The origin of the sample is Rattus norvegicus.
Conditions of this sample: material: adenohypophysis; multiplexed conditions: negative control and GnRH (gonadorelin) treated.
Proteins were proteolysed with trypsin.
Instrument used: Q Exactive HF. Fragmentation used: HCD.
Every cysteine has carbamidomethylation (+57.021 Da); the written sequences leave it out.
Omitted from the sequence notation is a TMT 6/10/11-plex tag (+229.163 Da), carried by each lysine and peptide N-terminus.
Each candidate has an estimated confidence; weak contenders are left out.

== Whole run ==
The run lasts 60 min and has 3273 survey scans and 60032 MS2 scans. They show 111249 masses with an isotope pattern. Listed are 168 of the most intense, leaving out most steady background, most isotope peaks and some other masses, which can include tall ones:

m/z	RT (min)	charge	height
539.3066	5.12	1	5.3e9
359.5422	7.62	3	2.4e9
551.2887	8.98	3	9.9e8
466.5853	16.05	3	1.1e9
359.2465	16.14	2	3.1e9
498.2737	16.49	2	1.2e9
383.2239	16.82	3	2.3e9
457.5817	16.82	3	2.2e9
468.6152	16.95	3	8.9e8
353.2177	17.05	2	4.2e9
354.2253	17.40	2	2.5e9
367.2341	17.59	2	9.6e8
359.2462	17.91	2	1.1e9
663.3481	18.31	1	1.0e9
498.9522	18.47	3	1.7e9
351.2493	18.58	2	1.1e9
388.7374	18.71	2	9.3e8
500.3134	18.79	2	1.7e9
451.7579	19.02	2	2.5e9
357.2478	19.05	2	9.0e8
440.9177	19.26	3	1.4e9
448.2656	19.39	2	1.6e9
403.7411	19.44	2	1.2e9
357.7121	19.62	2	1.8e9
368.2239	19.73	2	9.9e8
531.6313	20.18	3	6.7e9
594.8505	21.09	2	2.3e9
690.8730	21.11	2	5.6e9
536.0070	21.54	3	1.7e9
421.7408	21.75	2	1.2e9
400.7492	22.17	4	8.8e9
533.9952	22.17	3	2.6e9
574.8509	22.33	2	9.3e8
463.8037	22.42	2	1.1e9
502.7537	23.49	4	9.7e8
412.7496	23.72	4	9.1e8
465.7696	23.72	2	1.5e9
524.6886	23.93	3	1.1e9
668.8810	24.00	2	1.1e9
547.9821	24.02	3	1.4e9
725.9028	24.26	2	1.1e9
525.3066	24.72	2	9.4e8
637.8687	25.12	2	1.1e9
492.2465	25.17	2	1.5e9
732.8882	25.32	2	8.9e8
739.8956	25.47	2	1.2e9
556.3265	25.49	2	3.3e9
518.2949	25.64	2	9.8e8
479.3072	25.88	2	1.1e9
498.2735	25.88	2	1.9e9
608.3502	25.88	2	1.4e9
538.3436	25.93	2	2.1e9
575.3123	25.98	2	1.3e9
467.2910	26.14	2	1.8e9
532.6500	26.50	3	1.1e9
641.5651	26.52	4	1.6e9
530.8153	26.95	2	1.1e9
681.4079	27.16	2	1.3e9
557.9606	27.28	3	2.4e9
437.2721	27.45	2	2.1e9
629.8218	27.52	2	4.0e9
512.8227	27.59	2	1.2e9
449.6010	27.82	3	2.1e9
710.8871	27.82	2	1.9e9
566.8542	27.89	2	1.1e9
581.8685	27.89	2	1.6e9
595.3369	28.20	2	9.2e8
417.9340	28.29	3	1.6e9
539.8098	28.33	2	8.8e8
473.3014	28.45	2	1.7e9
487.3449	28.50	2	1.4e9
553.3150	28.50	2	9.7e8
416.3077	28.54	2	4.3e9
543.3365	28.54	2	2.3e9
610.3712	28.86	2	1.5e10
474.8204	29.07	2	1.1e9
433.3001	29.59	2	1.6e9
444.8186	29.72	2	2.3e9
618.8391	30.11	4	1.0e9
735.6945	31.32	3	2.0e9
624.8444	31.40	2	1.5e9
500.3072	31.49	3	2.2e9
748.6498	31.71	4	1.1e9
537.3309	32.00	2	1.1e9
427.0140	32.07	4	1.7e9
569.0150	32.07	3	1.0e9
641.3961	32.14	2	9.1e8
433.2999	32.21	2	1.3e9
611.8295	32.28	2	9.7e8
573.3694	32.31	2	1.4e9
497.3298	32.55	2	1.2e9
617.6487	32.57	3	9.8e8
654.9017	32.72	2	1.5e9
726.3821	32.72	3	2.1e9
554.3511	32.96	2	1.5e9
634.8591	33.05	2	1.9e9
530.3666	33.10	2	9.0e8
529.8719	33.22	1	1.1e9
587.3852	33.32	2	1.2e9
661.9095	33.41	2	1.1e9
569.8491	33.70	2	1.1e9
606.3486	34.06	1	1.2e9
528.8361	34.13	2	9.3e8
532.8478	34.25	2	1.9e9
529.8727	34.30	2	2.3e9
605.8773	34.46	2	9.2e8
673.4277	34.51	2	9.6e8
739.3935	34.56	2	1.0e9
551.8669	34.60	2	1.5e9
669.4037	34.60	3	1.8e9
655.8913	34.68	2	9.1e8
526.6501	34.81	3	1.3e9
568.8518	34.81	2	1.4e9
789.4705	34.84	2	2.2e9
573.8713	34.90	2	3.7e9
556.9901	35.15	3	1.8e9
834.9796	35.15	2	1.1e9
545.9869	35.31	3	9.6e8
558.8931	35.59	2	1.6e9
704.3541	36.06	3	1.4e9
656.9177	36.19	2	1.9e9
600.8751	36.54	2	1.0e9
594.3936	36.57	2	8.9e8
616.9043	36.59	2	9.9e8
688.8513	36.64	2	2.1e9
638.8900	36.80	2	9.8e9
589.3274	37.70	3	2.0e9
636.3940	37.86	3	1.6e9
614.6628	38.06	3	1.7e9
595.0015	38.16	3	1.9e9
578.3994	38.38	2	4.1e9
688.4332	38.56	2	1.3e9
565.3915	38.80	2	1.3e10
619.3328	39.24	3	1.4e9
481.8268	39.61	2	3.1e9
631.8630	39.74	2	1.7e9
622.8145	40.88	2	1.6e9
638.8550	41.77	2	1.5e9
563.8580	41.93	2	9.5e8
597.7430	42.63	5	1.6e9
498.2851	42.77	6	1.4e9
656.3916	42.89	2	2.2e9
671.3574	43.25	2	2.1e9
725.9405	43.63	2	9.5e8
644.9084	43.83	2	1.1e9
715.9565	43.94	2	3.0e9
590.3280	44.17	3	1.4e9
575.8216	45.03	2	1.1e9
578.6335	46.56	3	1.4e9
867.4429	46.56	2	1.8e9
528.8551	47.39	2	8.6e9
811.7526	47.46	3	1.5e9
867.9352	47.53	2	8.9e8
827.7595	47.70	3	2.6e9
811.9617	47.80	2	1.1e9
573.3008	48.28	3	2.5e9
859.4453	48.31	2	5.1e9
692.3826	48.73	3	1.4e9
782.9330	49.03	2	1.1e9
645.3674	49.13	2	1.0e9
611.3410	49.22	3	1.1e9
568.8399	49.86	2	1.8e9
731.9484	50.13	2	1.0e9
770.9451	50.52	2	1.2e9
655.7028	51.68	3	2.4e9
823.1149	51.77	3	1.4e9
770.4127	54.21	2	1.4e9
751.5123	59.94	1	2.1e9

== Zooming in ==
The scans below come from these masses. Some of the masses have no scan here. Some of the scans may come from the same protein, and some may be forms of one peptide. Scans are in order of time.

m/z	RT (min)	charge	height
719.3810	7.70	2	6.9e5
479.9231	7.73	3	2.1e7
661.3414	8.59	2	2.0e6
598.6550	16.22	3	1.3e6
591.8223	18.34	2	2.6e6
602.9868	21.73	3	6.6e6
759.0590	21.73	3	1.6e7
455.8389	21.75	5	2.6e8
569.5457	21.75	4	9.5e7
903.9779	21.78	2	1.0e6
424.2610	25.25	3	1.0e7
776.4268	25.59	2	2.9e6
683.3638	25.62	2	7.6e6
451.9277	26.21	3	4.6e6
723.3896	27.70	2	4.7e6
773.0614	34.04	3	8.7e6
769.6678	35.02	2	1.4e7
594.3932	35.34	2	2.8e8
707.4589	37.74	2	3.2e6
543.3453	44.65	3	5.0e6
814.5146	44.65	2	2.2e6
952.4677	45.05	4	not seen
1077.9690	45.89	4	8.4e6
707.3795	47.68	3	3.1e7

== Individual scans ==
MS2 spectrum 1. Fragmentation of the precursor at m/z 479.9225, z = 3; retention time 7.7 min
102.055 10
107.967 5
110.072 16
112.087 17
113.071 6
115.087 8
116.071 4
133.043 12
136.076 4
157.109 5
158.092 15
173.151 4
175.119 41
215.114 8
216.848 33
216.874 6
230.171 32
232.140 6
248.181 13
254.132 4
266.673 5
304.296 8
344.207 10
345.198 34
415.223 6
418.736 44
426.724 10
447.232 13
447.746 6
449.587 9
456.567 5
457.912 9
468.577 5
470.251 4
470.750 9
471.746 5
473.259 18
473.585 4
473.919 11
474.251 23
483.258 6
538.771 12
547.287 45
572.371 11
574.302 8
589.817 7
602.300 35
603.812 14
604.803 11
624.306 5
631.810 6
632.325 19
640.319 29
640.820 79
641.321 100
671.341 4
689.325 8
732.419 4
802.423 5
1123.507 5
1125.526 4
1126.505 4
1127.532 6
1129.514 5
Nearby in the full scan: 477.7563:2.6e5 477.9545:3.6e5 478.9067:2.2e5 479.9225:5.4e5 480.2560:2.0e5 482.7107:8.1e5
Possible sequences:
1. DQESCKGR (98%)
From: Aa1018 (Vtn, Q7TQ11)
Fragment matches: y1 at 175.119, y2 at 232.140, y5++ at 418.736, y6++ at 483.258, y7++ at 547.287, b1 at 345.198, b2 at 473.259, b3 at 602.300, b4 at 689.325, b6++ at 603.812, b7++ at 632.325, y1-H2O at 157.109, y1-NH3 at 158.092, y2-NH3 at 215.114, y3-NH3 at 572.371, y7-NH3++ at 538.771, a3 at 574.302, p-H2O+++ at 473.919, p-NH3+++ at 474.251, imm E at 102.055, imm R-NH3 at 112.087, imm C(cam) at 133.043, whole tag at 230.171

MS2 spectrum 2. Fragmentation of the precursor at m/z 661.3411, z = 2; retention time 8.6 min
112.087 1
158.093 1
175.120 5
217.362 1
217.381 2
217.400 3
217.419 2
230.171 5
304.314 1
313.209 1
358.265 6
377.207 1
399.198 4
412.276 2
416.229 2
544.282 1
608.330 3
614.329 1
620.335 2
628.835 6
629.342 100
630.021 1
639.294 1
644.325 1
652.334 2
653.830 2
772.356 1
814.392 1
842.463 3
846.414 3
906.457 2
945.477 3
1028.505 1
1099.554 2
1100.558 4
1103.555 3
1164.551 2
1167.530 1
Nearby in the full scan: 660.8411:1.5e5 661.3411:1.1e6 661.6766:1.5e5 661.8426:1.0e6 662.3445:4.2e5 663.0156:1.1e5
Possible sequences:
1. M(+15.99)VSQSQPGSR (90%)
From: CLIP-associating protein 2 (Clasp2, Q99JD4)
Fragment matches: y1 at 175.120, y4 at 416.229, y5 at 544.282, y8 at 846.414, y9 at 945.477, b1 at 377.207, b6 at 906.457, y1-NH3 at 158.093, y4-NH3 at 399.198, b2-CH4SO at 412.276, b6-CH4SO at 842.463, p-CH4SO++ at 629.342, p-H2O++ at 652.334, imm R-NH3 at 112.087, whole tag at 230.171

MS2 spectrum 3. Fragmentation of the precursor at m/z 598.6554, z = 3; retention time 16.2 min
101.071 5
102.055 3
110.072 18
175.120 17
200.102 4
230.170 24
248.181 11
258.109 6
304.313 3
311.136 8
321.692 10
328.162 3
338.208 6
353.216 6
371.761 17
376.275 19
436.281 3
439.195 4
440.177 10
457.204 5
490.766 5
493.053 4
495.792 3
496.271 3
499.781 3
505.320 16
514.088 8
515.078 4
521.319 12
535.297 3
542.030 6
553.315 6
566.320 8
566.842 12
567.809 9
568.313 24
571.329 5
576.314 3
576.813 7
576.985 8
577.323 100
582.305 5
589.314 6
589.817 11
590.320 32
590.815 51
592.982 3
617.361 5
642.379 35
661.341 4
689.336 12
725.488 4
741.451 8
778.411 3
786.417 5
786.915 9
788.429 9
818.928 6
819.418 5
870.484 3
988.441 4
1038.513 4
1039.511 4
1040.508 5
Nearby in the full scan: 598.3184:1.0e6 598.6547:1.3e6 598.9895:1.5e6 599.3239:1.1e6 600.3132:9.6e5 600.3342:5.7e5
Possible sequences:
1. SQEDM(+15.99)SEPLKR (90%)
From: CLIP-associating protein 2 (Clasp2, Q99JD4)
Fragment matches: y1 at 175.120, y4++ at 371.761, y5++ at 436.281, y7++ at 553.315, b4 at 689.336, y4-NH3 at 725.488, y7-CH4SO++ at 521.319, b7-CH4SO at 988.441, a4 at 661.341, p-CH4SO+++ at 577.323, p-NH3+++ at 592.982, imm Q at 101.071, imm E at 102.055, whole tag at 230.170

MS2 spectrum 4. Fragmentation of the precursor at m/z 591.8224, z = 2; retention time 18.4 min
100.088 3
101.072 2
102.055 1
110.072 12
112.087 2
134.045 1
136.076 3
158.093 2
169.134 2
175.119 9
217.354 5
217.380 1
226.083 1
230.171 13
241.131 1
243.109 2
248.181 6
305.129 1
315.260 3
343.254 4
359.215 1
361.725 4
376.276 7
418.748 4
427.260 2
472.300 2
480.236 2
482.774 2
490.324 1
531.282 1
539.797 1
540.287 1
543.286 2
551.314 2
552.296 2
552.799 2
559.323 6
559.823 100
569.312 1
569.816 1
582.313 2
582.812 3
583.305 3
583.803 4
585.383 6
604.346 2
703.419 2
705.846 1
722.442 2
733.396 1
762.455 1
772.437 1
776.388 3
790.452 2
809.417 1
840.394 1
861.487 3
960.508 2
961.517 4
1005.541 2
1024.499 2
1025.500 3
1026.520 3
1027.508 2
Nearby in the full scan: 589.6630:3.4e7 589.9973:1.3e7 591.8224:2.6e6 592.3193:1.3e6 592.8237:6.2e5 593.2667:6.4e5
Possible sequences:
1. LSSSVSAM(+15.99)R (90%)
From: CLIP-associating protein 2 (Clasp2, Q99JD4)
Fragment matches: y1 at 175.119, y8 at 840.394, b1 at 343.254, b4 at 604.346, b5 at 703.419, b6 at 790.452, b7 at 861.487, y1-NH3 at 158.093, y2-NH3 at 305.129, y8-CH4SO at 776.388, b6-H2O at 772.437, a1 at 315.260, a6 at 762.455, p-CH4SO++ at 559.823, p-H2O++ at 582.812, p-NH3++ at 583.305, imm R-NH3 at 112.087, whole tag at 230.171, p-NH3++ isotope at 583.803

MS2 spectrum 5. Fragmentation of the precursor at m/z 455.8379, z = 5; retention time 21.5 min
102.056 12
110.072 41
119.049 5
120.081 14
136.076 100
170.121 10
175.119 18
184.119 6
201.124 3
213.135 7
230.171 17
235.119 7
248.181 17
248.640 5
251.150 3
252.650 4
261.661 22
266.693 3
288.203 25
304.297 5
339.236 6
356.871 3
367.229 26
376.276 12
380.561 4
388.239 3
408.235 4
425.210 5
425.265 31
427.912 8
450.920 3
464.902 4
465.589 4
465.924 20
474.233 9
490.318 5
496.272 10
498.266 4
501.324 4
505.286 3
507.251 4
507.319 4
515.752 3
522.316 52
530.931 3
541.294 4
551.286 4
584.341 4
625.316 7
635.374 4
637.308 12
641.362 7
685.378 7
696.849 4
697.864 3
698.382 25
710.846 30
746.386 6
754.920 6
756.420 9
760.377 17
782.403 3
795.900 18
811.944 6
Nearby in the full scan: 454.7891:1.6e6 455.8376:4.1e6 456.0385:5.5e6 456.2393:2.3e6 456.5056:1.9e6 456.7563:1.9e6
Possible sequences:
1. HEEHERPEFVAYPHLR (99%)
From: Cytochrome c oxidase subunit 6A1, mitochondrial (Cox6a1, P10818)
Fragment matches: y1 at 175.119, y2 at 288.203, y3 at 425.265, y3++ at 213.135, y4 at 522.316, y4++ at 261.661, y5 at 685.378, y6 at 756.420, b1 at 367.229, b1++ at 184.119, b2 at 496.272, b2++ at 248.640, b3 at 625.316, b8++ at 637.308, b8+++ at 425.210, b9++ at 710.846, b9+++ at 474.233, b10++ at 760.377, b10+++ at 507.251, b11++ at 795.900, b11+++ at 530.931, y3-NH3 at 408.235, y4-NH3 at 505.286, b6-NH3++ at 515.752, a1 at 339.236, PH internal at 235.119, HL internal at 251.150, imm E at 102.056, imm H at 110.072, imm F at 120.081, imm Y at 136.076, whole tag at 230.171

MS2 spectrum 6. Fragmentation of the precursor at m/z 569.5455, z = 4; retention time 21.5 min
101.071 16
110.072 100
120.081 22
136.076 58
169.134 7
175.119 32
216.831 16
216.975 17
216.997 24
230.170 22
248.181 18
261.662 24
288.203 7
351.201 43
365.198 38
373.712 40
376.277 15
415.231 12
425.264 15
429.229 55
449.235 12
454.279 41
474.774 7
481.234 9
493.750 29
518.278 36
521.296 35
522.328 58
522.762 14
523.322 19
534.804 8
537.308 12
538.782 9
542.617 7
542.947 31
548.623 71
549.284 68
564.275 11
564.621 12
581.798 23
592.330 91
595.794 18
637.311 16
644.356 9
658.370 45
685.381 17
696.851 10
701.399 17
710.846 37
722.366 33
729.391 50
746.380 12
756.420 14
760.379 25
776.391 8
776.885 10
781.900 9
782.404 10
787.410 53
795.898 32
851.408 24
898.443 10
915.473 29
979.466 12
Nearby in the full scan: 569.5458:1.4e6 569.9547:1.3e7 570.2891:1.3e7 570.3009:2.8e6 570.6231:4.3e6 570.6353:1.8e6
The same neutral mass as scan 5, at another charge and at about the same time. Shared peaks include that scan's b10++, b11++, y1, y2, y3, y4++, y5 and y6.
Possible sequences:
1. HEEHERPEFVAYPHLR (99%)
From: Cytochrome c oxidase subunit 6A1, mitochondrial (Cox6a1, P10818)
Fragment matches: y1 at 175.119, y2 at 288.203, y3 at 425.264, y4++ at 261.662, y5 at 685.381, y6 at 756.420, b8++ at 637.311, b9++ at 710.846, b10++ at 760.379, b11++ at 795.898, b7-NH3++ at 564.275, imm H at 110.072, imm F at 120.081, imm Y at 136.076, whole tag at 230.170

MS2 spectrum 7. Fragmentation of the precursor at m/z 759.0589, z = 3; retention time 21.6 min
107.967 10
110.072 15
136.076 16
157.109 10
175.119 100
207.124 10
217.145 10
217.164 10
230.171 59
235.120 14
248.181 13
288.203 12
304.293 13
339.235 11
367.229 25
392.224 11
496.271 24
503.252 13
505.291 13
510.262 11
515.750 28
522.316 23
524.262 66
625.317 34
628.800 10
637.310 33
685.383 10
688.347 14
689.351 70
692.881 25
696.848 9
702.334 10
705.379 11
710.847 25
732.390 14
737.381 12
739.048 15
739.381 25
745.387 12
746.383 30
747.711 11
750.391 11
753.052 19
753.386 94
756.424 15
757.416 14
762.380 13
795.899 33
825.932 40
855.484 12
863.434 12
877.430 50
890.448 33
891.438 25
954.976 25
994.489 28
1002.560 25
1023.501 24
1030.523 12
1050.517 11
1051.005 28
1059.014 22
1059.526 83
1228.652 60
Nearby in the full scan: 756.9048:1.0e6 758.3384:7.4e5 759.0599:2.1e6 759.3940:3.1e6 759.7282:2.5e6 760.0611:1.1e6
The same neutral mass as scan 5, in a different charge state and at about the same time. Recurring here: that scan's b8++, b9++, b11++, y1, y2, y4, y5 and y6.
Possible sequences:
1. HEEHERPEFVAYPHLR (99%)
From: Cytochrome c oxidase subunit 6A1, mitochondrial (Cox6a1, P10818)
Fragment matches: y1 at 175.119, y2 at 288.203, y4 at 522.316, y5 at 685.383, y6 at 756.424, y7 at 855.484, y8 at 1002.560, y10 at 1228.652, y11++ at 692.881, y13++ at 825.932, y14++ at 890.448, y15++ at 954.976, b1 at 367.229, b2 at 496.271, b3 at 625.317, b4 at 762.380, b6++ at 524.262, b8++ at 637.310, b9++ at 710.847, b11++ at 795.899, b12++ at 877.430, b14++ at 994.489, y1-H2O at 157.109, y4-NH3 at 505.291, y6-NH3 at 739.381, b6-NH3++ at 515.750, b8-NH3++ at 628.800, b9-NH3++ at 702.334, a1 at 339.235, p-H2O+++ at 753.052, p-NH3+++ at 753.386, PH-CO internal at 207.124, PH internal at 235.120, imm H at 110.072, imm Y at 136.076, whole tag at 230.171

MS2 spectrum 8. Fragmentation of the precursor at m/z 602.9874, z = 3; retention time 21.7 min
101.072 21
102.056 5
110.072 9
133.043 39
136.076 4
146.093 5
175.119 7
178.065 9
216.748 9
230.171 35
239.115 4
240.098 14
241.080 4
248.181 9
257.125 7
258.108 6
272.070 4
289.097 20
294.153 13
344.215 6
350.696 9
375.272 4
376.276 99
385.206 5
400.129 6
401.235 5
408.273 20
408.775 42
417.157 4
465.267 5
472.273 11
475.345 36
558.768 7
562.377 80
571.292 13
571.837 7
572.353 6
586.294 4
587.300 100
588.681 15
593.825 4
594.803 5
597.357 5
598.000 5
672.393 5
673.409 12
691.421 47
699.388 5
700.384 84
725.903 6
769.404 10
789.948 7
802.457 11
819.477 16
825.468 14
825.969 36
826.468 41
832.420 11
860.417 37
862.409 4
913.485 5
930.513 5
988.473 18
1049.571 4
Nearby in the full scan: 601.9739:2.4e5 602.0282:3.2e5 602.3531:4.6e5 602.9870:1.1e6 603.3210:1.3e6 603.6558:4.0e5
Possible sequences:
1. NQDLCQQESVK (99%)
From: Protein disulfide-isomerase A5 (Pdia5, Q5I0H9)
Fragment matches: y1 at 376.276, y2 at 475.345, y3 at 562.377, y4 at 691.421, y5 at 819.477, b1 at 344.215, b2 at 472.273, b3 at 587.300, b4 at 700.384, b5 at 860.417, b6 at 988.473, y4-H2O at 673.409, y5-NH3 at 802.457, y5-H2O++ at 401.235, y6-NH3 at 930.513, y6-H2O++ at 465.267, a4 at 672.393, a5 at 832.420, QE-H2O internal at 240.098, QQ internal at 257.125, QE internal at 258.108, CQ internal at 289.097, CQQ internal at 417.157, imm Q at 101.072, imm E at 102.056, imm C(cam) at 133.043, whole tag at 230.171

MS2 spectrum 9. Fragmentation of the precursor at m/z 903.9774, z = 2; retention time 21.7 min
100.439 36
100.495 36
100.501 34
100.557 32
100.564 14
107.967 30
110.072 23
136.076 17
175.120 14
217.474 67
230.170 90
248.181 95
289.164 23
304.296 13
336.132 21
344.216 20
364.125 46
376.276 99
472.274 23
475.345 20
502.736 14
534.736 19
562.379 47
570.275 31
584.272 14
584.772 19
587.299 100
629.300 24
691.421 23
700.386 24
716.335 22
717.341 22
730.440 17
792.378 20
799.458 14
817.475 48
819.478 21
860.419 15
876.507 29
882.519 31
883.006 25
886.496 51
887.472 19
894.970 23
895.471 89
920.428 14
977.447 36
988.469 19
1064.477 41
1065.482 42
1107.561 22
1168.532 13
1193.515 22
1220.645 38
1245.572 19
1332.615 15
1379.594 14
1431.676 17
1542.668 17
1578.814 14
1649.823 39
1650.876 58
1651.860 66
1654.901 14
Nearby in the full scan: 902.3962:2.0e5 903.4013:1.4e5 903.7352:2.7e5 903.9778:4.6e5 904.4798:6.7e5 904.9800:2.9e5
The same neutral mass as scan 8, at another charge and at about the same time. Shared peaks include that scan's b4, b5, b6, y1, y2, y3, y4 and y5.
Possible sequences:
1. NQDLCQQESVK (99%)
From: Protein disulfide-isomerase A5 (Pdia5, Q5I0H9)
Fragment matches: y1 at 376.276, y2 at 475.345, y3 at 562.379, y4 at 691.421, y5 at 819.478, y7 at 1107.561, y8 at 1220.645, b1 at 344.216, b2 at 472.274, b3 at 587.299, b4 at 700.386, b5 at 860.419, b6 at 988.469, b8 at 1245.572, b9 at 1332.615, b10 at 1431.676, b3-NH3 at 570.275, p-H2O++ at 894.970, p-NH3++ at 895.471, whole tag at 230.170

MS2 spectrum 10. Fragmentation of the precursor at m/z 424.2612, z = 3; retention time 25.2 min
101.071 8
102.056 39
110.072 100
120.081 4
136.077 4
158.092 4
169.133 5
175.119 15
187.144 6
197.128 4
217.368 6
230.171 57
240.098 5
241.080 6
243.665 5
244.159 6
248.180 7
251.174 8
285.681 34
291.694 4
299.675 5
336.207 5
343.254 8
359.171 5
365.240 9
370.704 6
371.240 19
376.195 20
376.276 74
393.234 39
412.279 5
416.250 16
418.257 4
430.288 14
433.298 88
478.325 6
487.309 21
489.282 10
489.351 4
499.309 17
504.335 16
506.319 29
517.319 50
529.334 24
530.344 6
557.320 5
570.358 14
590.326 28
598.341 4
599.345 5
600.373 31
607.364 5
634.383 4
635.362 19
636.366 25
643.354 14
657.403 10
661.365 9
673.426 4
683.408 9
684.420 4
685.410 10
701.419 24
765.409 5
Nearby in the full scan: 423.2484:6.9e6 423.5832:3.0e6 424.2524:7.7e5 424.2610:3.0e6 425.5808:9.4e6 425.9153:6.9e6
Possible sequences:
1. WIATHGK (99%)
From: Poly (ADP-ribose) polymerase family, member 9 (Parp9, A0A8I6AD67)
Fragment matches: y1 at 376.276, y2 at 433.298, y3 at 570.358, y3++ at 285.681, y4++ at 336.207, b1 at 416.250, b2 at 529.334, b3 at 600.373, b4 at 701.419, b4-H2O at 683.408, a4 at 673.426, p-H2O+++ at 418.257, imm H at 110.072, whole tag at 230.171

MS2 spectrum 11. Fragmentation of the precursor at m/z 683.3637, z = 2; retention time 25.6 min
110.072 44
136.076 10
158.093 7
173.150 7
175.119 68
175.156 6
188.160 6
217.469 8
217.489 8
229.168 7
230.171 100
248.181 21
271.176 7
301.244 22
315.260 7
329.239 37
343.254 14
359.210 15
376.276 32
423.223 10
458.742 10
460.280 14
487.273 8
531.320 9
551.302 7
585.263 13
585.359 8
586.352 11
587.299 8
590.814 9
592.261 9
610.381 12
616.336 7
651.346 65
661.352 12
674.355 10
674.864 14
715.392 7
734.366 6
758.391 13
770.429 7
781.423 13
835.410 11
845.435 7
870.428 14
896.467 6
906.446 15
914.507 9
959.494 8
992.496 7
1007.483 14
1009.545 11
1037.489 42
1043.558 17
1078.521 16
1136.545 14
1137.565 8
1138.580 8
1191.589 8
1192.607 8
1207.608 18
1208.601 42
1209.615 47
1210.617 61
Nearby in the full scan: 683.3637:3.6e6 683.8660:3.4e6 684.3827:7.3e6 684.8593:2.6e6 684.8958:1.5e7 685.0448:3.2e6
Possible sequences:
1. VMATSGCAAIR (99%)
From: CLIP-associating protein 2 (Clasp2, Q99JD4)
Fragment matches: y1 at 175.119, y7 at 734.366, y8 at 835.410, y9 at 906.446, y10 at 1037.489, b1 at 329.239, b2 at 460.280, b3 at 531.320, b8 at 1007.483, b9 at 1078.521, y1-NH3 at 158.093, y2-NH3 at 271.176, a1 at 301.244, p-H2O++ at 674.355, whole tag at 230.171

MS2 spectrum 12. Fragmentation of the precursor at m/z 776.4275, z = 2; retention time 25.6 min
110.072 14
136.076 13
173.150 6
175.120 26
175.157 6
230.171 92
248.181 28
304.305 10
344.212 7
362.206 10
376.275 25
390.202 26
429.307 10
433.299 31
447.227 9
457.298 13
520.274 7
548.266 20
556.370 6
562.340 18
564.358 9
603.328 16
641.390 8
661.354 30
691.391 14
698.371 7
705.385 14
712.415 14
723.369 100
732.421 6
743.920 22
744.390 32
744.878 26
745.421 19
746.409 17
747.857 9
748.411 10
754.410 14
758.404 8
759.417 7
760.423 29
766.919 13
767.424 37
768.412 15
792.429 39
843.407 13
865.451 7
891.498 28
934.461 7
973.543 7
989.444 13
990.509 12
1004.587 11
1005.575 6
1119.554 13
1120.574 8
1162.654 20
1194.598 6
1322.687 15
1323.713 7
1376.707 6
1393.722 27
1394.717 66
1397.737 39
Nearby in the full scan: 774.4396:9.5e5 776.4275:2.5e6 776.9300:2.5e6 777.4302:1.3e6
Possible sequences:
1. CGTIVTEEGK (99%)
From: Eukaryotic peptide chain release factor subunit 1 (Etf1, Q5U2Q7)
Fragment matches: y1 at 376.275, y2 at 433.299, y3 at 562.340, y4 at 691.391, y5 at 792.429, y6 at 891.498, y7 at 1004.587, y9 at 1162.654, b1 at 390.202, b2 at 447.227, b3 at 548.266, b4 at 661.354, b5 at 760.423, b7 at 990.509, b8 at 1119.554, a1 at 362.206, a3 at 520.274, p-H2O++ at 767.424, whole tag at 230.171

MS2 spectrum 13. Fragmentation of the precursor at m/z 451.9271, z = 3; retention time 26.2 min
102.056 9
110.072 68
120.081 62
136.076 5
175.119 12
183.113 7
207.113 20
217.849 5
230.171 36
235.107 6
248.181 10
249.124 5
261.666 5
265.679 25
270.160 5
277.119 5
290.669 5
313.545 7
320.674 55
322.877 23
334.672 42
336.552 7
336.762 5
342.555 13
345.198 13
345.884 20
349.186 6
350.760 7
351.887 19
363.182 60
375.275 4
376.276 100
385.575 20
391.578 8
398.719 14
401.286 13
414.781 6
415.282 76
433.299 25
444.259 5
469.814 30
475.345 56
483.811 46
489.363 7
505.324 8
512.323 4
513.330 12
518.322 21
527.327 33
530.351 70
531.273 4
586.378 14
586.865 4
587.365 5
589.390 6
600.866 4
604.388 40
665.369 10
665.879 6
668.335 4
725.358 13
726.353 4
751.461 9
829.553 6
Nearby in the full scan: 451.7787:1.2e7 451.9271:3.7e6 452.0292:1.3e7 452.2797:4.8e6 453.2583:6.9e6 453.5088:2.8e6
Possible sequences:
1. DWHGVPGK (99%)
From: Aa1018 (Vtn, Q7TQ11)
Fragment matches: y1 at 376.276, y2 at 433.299, y3 at 530.351, y3++ at 265.679, b1 at 345.198, b2 at 531.273, b3 at 668.335, b3++ at 334.672, b4 at 725.358, b4++ at 363.182, imm H at 110.072, whole tag at 230.171

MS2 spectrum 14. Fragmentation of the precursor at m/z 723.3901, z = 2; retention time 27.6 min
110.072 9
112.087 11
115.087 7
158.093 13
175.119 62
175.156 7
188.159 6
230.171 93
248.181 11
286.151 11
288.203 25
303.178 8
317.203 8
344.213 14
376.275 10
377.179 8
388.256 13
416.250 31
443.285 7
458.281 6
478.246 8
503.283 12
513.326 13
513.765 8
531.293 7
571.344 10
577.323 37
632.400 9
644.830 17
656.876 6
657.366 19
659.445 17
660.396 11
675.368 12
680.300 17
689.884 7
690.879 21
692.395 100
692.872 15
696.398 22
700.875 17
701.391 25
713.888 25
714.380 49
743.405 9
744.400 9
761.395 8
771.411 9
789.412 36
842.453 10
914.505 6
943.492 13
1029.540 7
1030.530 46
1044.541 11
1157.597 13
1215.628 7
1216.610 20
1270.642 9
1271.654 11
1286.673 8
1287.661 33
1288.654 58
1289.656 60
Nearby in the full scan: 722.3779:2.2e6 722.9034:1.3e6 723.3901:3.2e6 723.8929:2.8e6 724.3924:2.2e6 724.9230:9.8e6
Possible sequences:
1. WSTANPSAVAGR (99%)
From: CLIP-associating protein 2 (Clasp2, Q99JD4)
Fragment matches: y1 at 175.119, y3 at 303.178, y7 at 657.366, y8 at 771.411, y9 at 842.453, y10 at 943.492, y11 at 1030.530, b1 at 416.250, b2 at 503.283, b4 at 675.368, b5 at 789.412, b8 at 1044.541, b11 at 1271.654, y1-NH3 at 158.093, y3-NH3 at 286.151, a1 at 388.256, p-H2O++ at 714.380, imm R-NH3 at 112.087, whole tag at 230.171

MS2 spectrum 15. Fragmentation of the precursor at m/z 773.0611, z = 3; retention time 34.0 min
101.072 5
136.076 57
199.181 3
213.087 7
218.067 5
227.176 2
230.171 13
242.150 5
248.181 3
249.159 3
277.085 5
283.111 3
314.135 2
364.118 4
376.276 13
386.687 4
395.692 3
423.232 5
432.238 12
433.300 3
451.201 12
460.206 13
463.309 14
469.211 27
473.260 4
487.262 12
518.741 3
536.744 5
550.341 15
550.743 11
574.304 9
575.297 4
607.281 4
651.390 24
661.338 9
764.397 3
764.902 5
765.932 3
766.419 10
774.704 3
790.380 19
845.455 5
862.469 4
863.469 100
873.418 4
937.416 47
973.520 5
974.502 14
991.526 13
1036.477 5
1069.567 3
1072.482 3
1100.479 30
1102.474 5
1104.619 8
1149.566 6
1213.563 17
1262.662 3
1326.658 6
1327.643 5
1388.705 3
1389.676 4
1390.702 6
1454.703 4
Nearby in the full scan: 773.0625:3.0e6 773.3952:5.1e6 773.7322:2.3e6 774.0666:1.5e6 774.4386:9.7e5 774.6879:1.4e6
Possible sequences:
1. GGETSEM(+15.99)YLIQPDTSSK (99%)
From: Fibrinogen beta chain (Fgb, P14480)
Fragment matches: y1 at 376.276, y2 at 463.309, y3 at 550.341, y4 at 651.390, y5 at 766.419, y6 at 863.469, y6++ at 432.238, y7 at 991.526, y8 at 1104.619, y11++ at 764.397, b3 at 473.260, b4 at 574.304, b5 at 661.338, b6 at 790.380, b7 at 937.416, b8 at 1100.479, b9 at 1213.563, b10 at 1326.658, b11 at 1454.703, y6-H2O at 845.455, y6-H2O++ at 423.232, y7-H2O at 973.520, y7-NH3 at 974.502, y7-H2O++ at 487.262, b7-CH4SO at 873.418, b8-CH4SO at 1036.477, b9-CH4SO at 1149.566, b11-CH4SO at 1390.702, a8 at 1072.482, LI-CO internal at 199.181, PD internal at 213.087, LI internal at 227.176, IQ internal at 242.150, EM(+15.99) internal at 277.085, PDT internal at 314.135, SEM(+15.99) internal at 364.118, imm Q at 101.072, imm Y at 136.076, whole tag at 230.171, y11++ isotope at 764.902

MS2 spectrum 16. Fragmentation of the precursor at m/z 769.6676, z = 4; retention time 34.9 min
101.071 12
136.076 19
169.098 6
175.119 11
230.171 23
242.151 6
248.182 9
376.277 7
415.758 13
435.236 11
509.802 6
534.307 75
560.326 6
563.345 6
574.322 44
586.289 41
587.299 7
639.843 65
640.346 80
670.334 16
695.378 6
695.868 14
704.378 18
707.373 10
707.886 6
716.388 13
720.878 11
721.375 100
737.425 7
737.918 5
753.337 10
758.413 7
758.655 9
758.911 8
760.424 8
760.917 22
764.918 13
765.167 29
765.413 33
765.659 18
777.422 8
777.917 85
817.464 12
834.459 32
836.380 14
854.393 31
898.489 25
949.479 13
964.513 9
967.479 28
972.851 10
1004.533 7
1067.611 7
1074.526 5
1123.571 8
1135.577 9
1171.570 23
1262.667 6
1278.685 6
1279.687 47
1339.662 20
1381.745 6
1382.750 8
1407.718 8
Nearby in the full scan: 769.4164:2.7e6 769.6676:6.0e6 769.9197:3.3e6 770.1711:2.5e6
Possible sequences:
1. KGGETSEMYLIQPDTSSKPYR as its M+1 isotope (99%)
From: Fibrinogen beta chain (Fgb, P14480)
Fragment matches: y1 at 175.119, y3 at 435.236, y7 at 1067.611, y7++ at 534.307, y9 at 1279.687, y9++ at 640.346, y10++ at 704.378, y11++ at 760.917, y12++ at 817.464, y14++ at 964.513, b4++ at 415.758, b6++ at 509.802, b7++ at 574.322, b8 at 1278.685, b8++ at 639.843, b9++ at 721.375, b10++ at 777.917, b11++ at 834.459, b12++ at 898.489, b14++ at 1004.533, y9-NH3 at 1262.667, y10-H2O++ at 695.378, y10-NH3++ at 695.868, p-H2O++++ at 764.918, p-NH3++++ at 765.167, IQ internal at 242.151, imm Q at 101.071, imm Y at 136.076, whole tag at 230.171, p-NH3++++ isotope at 765.413, p-NH3++++ 2nd isotope at 765.659

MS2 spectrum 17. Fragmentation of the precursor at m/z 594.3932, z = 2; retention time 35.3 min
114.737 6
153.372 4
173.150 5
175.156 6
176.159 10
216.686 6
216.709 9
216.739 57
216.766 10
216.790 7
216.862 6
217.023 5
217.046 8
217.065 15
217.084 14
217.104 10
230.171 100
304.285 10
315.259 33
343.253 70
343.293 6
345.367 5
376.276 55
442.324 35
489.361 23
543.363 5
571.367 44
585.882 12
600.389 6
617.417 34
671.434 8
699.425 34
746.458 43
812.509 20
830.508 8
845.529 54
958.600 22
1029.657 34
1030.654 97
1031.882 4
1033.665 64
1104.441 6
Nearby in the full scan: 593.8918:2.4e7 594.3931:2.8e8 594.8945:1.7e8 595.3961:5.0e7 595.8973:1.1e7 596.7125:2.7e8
Possible sequences: none found

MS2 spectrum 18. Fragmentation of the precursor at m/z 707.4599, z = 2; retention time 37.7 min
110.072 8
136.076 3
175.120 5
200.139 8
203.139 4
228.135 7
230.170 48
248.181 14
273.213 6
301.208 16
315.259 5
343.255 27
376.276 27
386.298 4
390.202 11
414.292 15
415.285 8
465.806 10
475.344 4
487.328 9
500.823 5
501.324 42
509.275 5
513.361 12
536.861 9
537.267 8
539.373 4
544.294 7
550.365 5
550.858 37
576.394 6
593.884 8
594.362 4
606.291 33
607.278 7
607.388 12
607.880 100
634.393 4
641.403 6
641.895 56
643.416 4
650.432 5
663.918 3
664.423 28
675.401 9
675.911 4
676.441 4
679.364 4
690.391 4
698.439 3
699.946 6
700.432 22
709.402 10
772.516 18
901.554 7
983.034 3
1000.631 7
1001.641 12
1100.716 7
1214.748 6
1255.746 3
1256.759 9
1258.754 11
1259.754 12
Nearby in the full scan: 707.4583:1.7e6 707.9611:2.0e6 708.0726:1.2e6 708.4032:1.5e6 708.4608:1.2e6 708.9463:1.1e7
Possible sequences:
1. AIVEPVTVK (99%)
From: REL proto-oncogene, NF-kB subunit (Rel, F1M5R1)
Fragment matches: y1 at 376.276, y2 at 475.344, y3 at 576.394, y5 at 772.516, y6 at 901.554, y7 at 1000.631, y7++ at 500.823, b1 at 301.208, b2 at 414.292, b3 at 513.361, a1 at 273.213, a2 at 386.298, whole tag at 230.170

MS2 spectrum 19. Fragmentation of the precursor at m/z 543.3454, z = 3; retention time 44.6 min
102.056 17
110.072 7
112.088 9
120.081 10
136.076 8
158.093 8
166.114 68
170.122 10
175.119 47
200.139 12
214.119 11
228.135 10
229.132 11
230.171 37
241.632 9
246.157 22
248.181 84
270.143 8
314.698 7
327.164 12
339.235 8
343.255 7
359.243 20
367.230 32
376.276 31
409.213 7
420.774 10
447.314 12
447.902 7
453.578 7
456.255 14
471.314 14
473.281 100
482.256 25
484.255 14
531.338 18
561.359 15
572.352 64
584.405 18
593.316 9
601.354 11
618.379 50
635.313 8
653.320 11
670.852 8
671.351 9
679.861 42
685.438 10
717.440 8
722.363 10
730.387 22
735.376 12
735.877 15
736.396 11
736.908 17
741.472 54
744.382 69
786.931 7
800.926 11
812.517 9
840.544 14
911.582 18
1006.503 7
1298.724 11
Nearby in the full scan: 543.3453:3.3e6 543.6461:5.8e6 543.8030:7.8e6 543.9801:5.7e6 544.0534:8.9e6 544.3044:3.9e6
Possible sequences:
1. LSTPLVAVGNAK (99%)
From: CLIP-associating protein 2 (Clasp2, Q99JD4)
Fragment matches: y1 at 376.276, y2 at 447.314, y3 at 561.359, y4 at 618.379, y5 at 717.440, b1 at 343.255, b3 at 531.338, b5 at 741.472, b6 at 840.544, b7 at 911.582, y4-NH3 at 601.354, AVG internal at 228.135, whole tag at 230.171

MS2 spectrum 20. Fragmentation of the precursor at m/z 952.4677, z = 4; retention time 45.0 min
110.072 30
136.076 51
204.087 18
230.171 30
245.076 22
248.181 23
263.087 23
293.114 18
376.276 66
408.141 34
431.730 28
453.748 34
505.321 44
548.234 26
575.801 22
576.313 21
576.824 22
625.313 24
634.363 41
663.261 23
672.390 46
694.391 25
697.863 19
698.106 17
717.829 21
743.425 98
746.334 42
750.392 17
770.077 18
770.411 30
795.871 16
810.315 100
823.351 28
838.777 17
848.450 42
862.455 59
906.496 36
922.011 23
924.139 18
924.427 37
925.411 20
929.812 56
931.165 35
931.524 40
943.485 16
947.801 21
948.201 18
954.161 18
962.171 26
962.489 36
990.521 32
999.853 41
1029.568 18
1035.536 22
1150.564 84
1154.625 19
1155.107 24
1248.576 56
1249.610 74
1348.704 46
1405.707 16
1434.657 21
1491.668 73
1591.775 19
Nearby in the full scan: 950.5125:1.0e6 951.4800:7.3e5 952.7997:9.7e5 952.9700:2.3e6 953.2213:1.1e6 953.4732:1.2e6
Possible sequences:
1. TKPFPWGDGNHTLFHNPHMNPLPTGYEDE (90%)
From: Cytochrome c oxidase subunit 6A1, mitochondrial (Cox6a1, P10818)
Fragment matches: y2 at 263.087, y7 at 810.315, b8++ at 694.391, b11++ at 848.450, b16++ at 1154.625, b16+++ at 770.077, b20+++ at 929.812, b21+++ at 962.171, b22+++ at 999.853, y2-H2O at 245.076, p-NH3++++ at 948.201, YED internal at 408.141, PTGYE internal at 548.234, PTGYED internal at 663.261, imm H at 110.072, imm Y at 136.076, whole tag at 230.171, b16+++ isotope at 770.411

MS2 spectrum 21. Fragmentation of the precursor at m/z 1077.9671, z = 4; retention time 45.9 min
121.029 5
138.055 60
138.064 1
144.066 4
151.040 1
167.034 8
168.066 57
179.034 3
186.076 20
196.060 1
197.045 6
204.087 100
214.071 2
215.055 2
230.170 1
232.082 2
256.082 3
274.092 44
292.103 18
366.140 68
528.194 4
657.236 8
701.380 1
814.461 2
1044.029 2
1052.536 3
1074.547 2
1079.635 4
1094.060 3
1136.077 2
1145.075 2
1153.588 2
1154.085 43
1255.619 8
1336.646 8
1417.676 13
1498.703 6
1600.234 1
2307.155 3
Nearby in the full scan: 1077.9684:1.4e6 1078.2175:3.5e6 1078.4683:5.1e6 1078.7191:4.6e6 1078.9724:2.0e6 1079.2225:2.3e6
Possible sequences:
1. GTAGNALMEGASQLVGEN(+2204.77)R (90%)
From: Fibrinogen beta chain (Fgb, P14480)
Fragment matches: b6 at 701.380, b7 at 814.461, b9 at 1074.547, b13 at 1417.676, ox HexNAc fragment at 138.055, ox HexNAc fragment at 144.066, ox HexNAc-2H2O at 168.066, ox HexNAc-H2O at 186.076, ox HexNAc at 204.087, ox NeuAc-H2O at 274.092, ox NeuAc at 292.103, ox HexHexNAc at 366.140, ox Hex2HexNAc at 528.194, ox HexHexNAcNeuAc at 657.236, Y0++ at 1052.536, Y1++ at 1154.085, Y2++ at 1255.619, Y3++ at 1336.646, Y5++ at 1498.703, Y1 at 2307.155, whole tag at 230.170

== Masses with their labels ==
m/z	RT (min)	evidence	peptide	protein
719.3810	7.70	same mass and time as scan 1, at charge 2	DQESCKGR	Vtn
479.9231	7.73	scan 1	DQESCKGR	Vtn
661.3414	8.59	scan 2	M(+15.99)VSQSQPGSR	Clasp2
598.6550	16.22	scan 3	SQEDM(+15.99)SEPLKR	Clasp2
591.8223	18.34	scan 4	LSSSVSAM(+15.99)R	Clasp2
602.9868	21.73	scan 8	NQDLCQQESVK	Pdia5
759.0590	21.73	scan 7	HEEHERPEFVAYPHLR	Cox6a1
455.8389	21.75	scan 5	HEEHERPEFVAYPHLR	Cox6a1
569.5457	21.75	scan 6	HEEHERPEFVAYPHLR	Cox6a1
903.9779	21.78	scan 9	NQDLCQQESVK	Pdia5
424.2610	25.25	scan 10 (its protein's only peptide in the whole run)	WIATHGK	Parp9 (rests on one peptide)
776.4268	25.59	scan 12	CGTIVTEEGK	Etf1
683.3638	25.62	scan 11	VMATSGCAAIR	Clasp2
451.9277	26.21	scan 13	DWHGVPGK	Vtn
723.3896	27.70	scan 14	WSTANPSAVAGR	Clasp2
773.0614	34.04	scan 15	GGETSEM(+15.99)YLIQPDTSSK	Fgb
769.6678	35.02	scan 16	KGGETSEMYLIQPDTSSKPYR as its M+1 isotope	Fgb
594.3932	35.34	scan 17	not assigned	-
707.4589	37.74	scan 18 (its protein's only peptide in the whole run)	AIVEPVTVK	Rel (rests on one peptide)
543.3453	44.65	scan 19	LSTPLVAVGNAK	Clasp2
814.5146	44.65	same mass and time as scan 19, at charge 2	LSTPLVAVGNAK	Clasp2
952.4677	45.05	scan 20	TKPFPWGDGNHTLFHNPHMNPLPTGYEDE	Cox6a1
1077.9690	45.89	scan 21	GTAGNALMEGASQLVGEN(+2204.77)R	Fgb
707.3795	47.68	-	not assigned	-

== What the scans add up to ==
- Scans 1 and 13: 2 peptides of Aa1018 (Vtn, Q7TQ11). These scans cover residues 20-27 and 348-355 of its 490 residues.
- Scans 2, 3, 4, 11, 14 and 19: 6 peptides of CLIP-associating protein 2 (Clasp2, Q99JD4). These scans cover residues 198-208, 345-356, 435-446, 457-466, 567-575 and 947-957 of its 1286 residues.
- Scans 5, 6, 7 and 20: 2 peptides of Cytochrome c oxidase subunit 6A1, mitochondrial (Cox6a1, P10818). These scans cover residues 65-80 and 83-111 of its 111 residues.
- Scans 15, 16 and 21: 3 peptides of Fibrinogen beta chain (Fgb, P14480). These scans cover residues 235-255 and 365-383 of its 479 residues.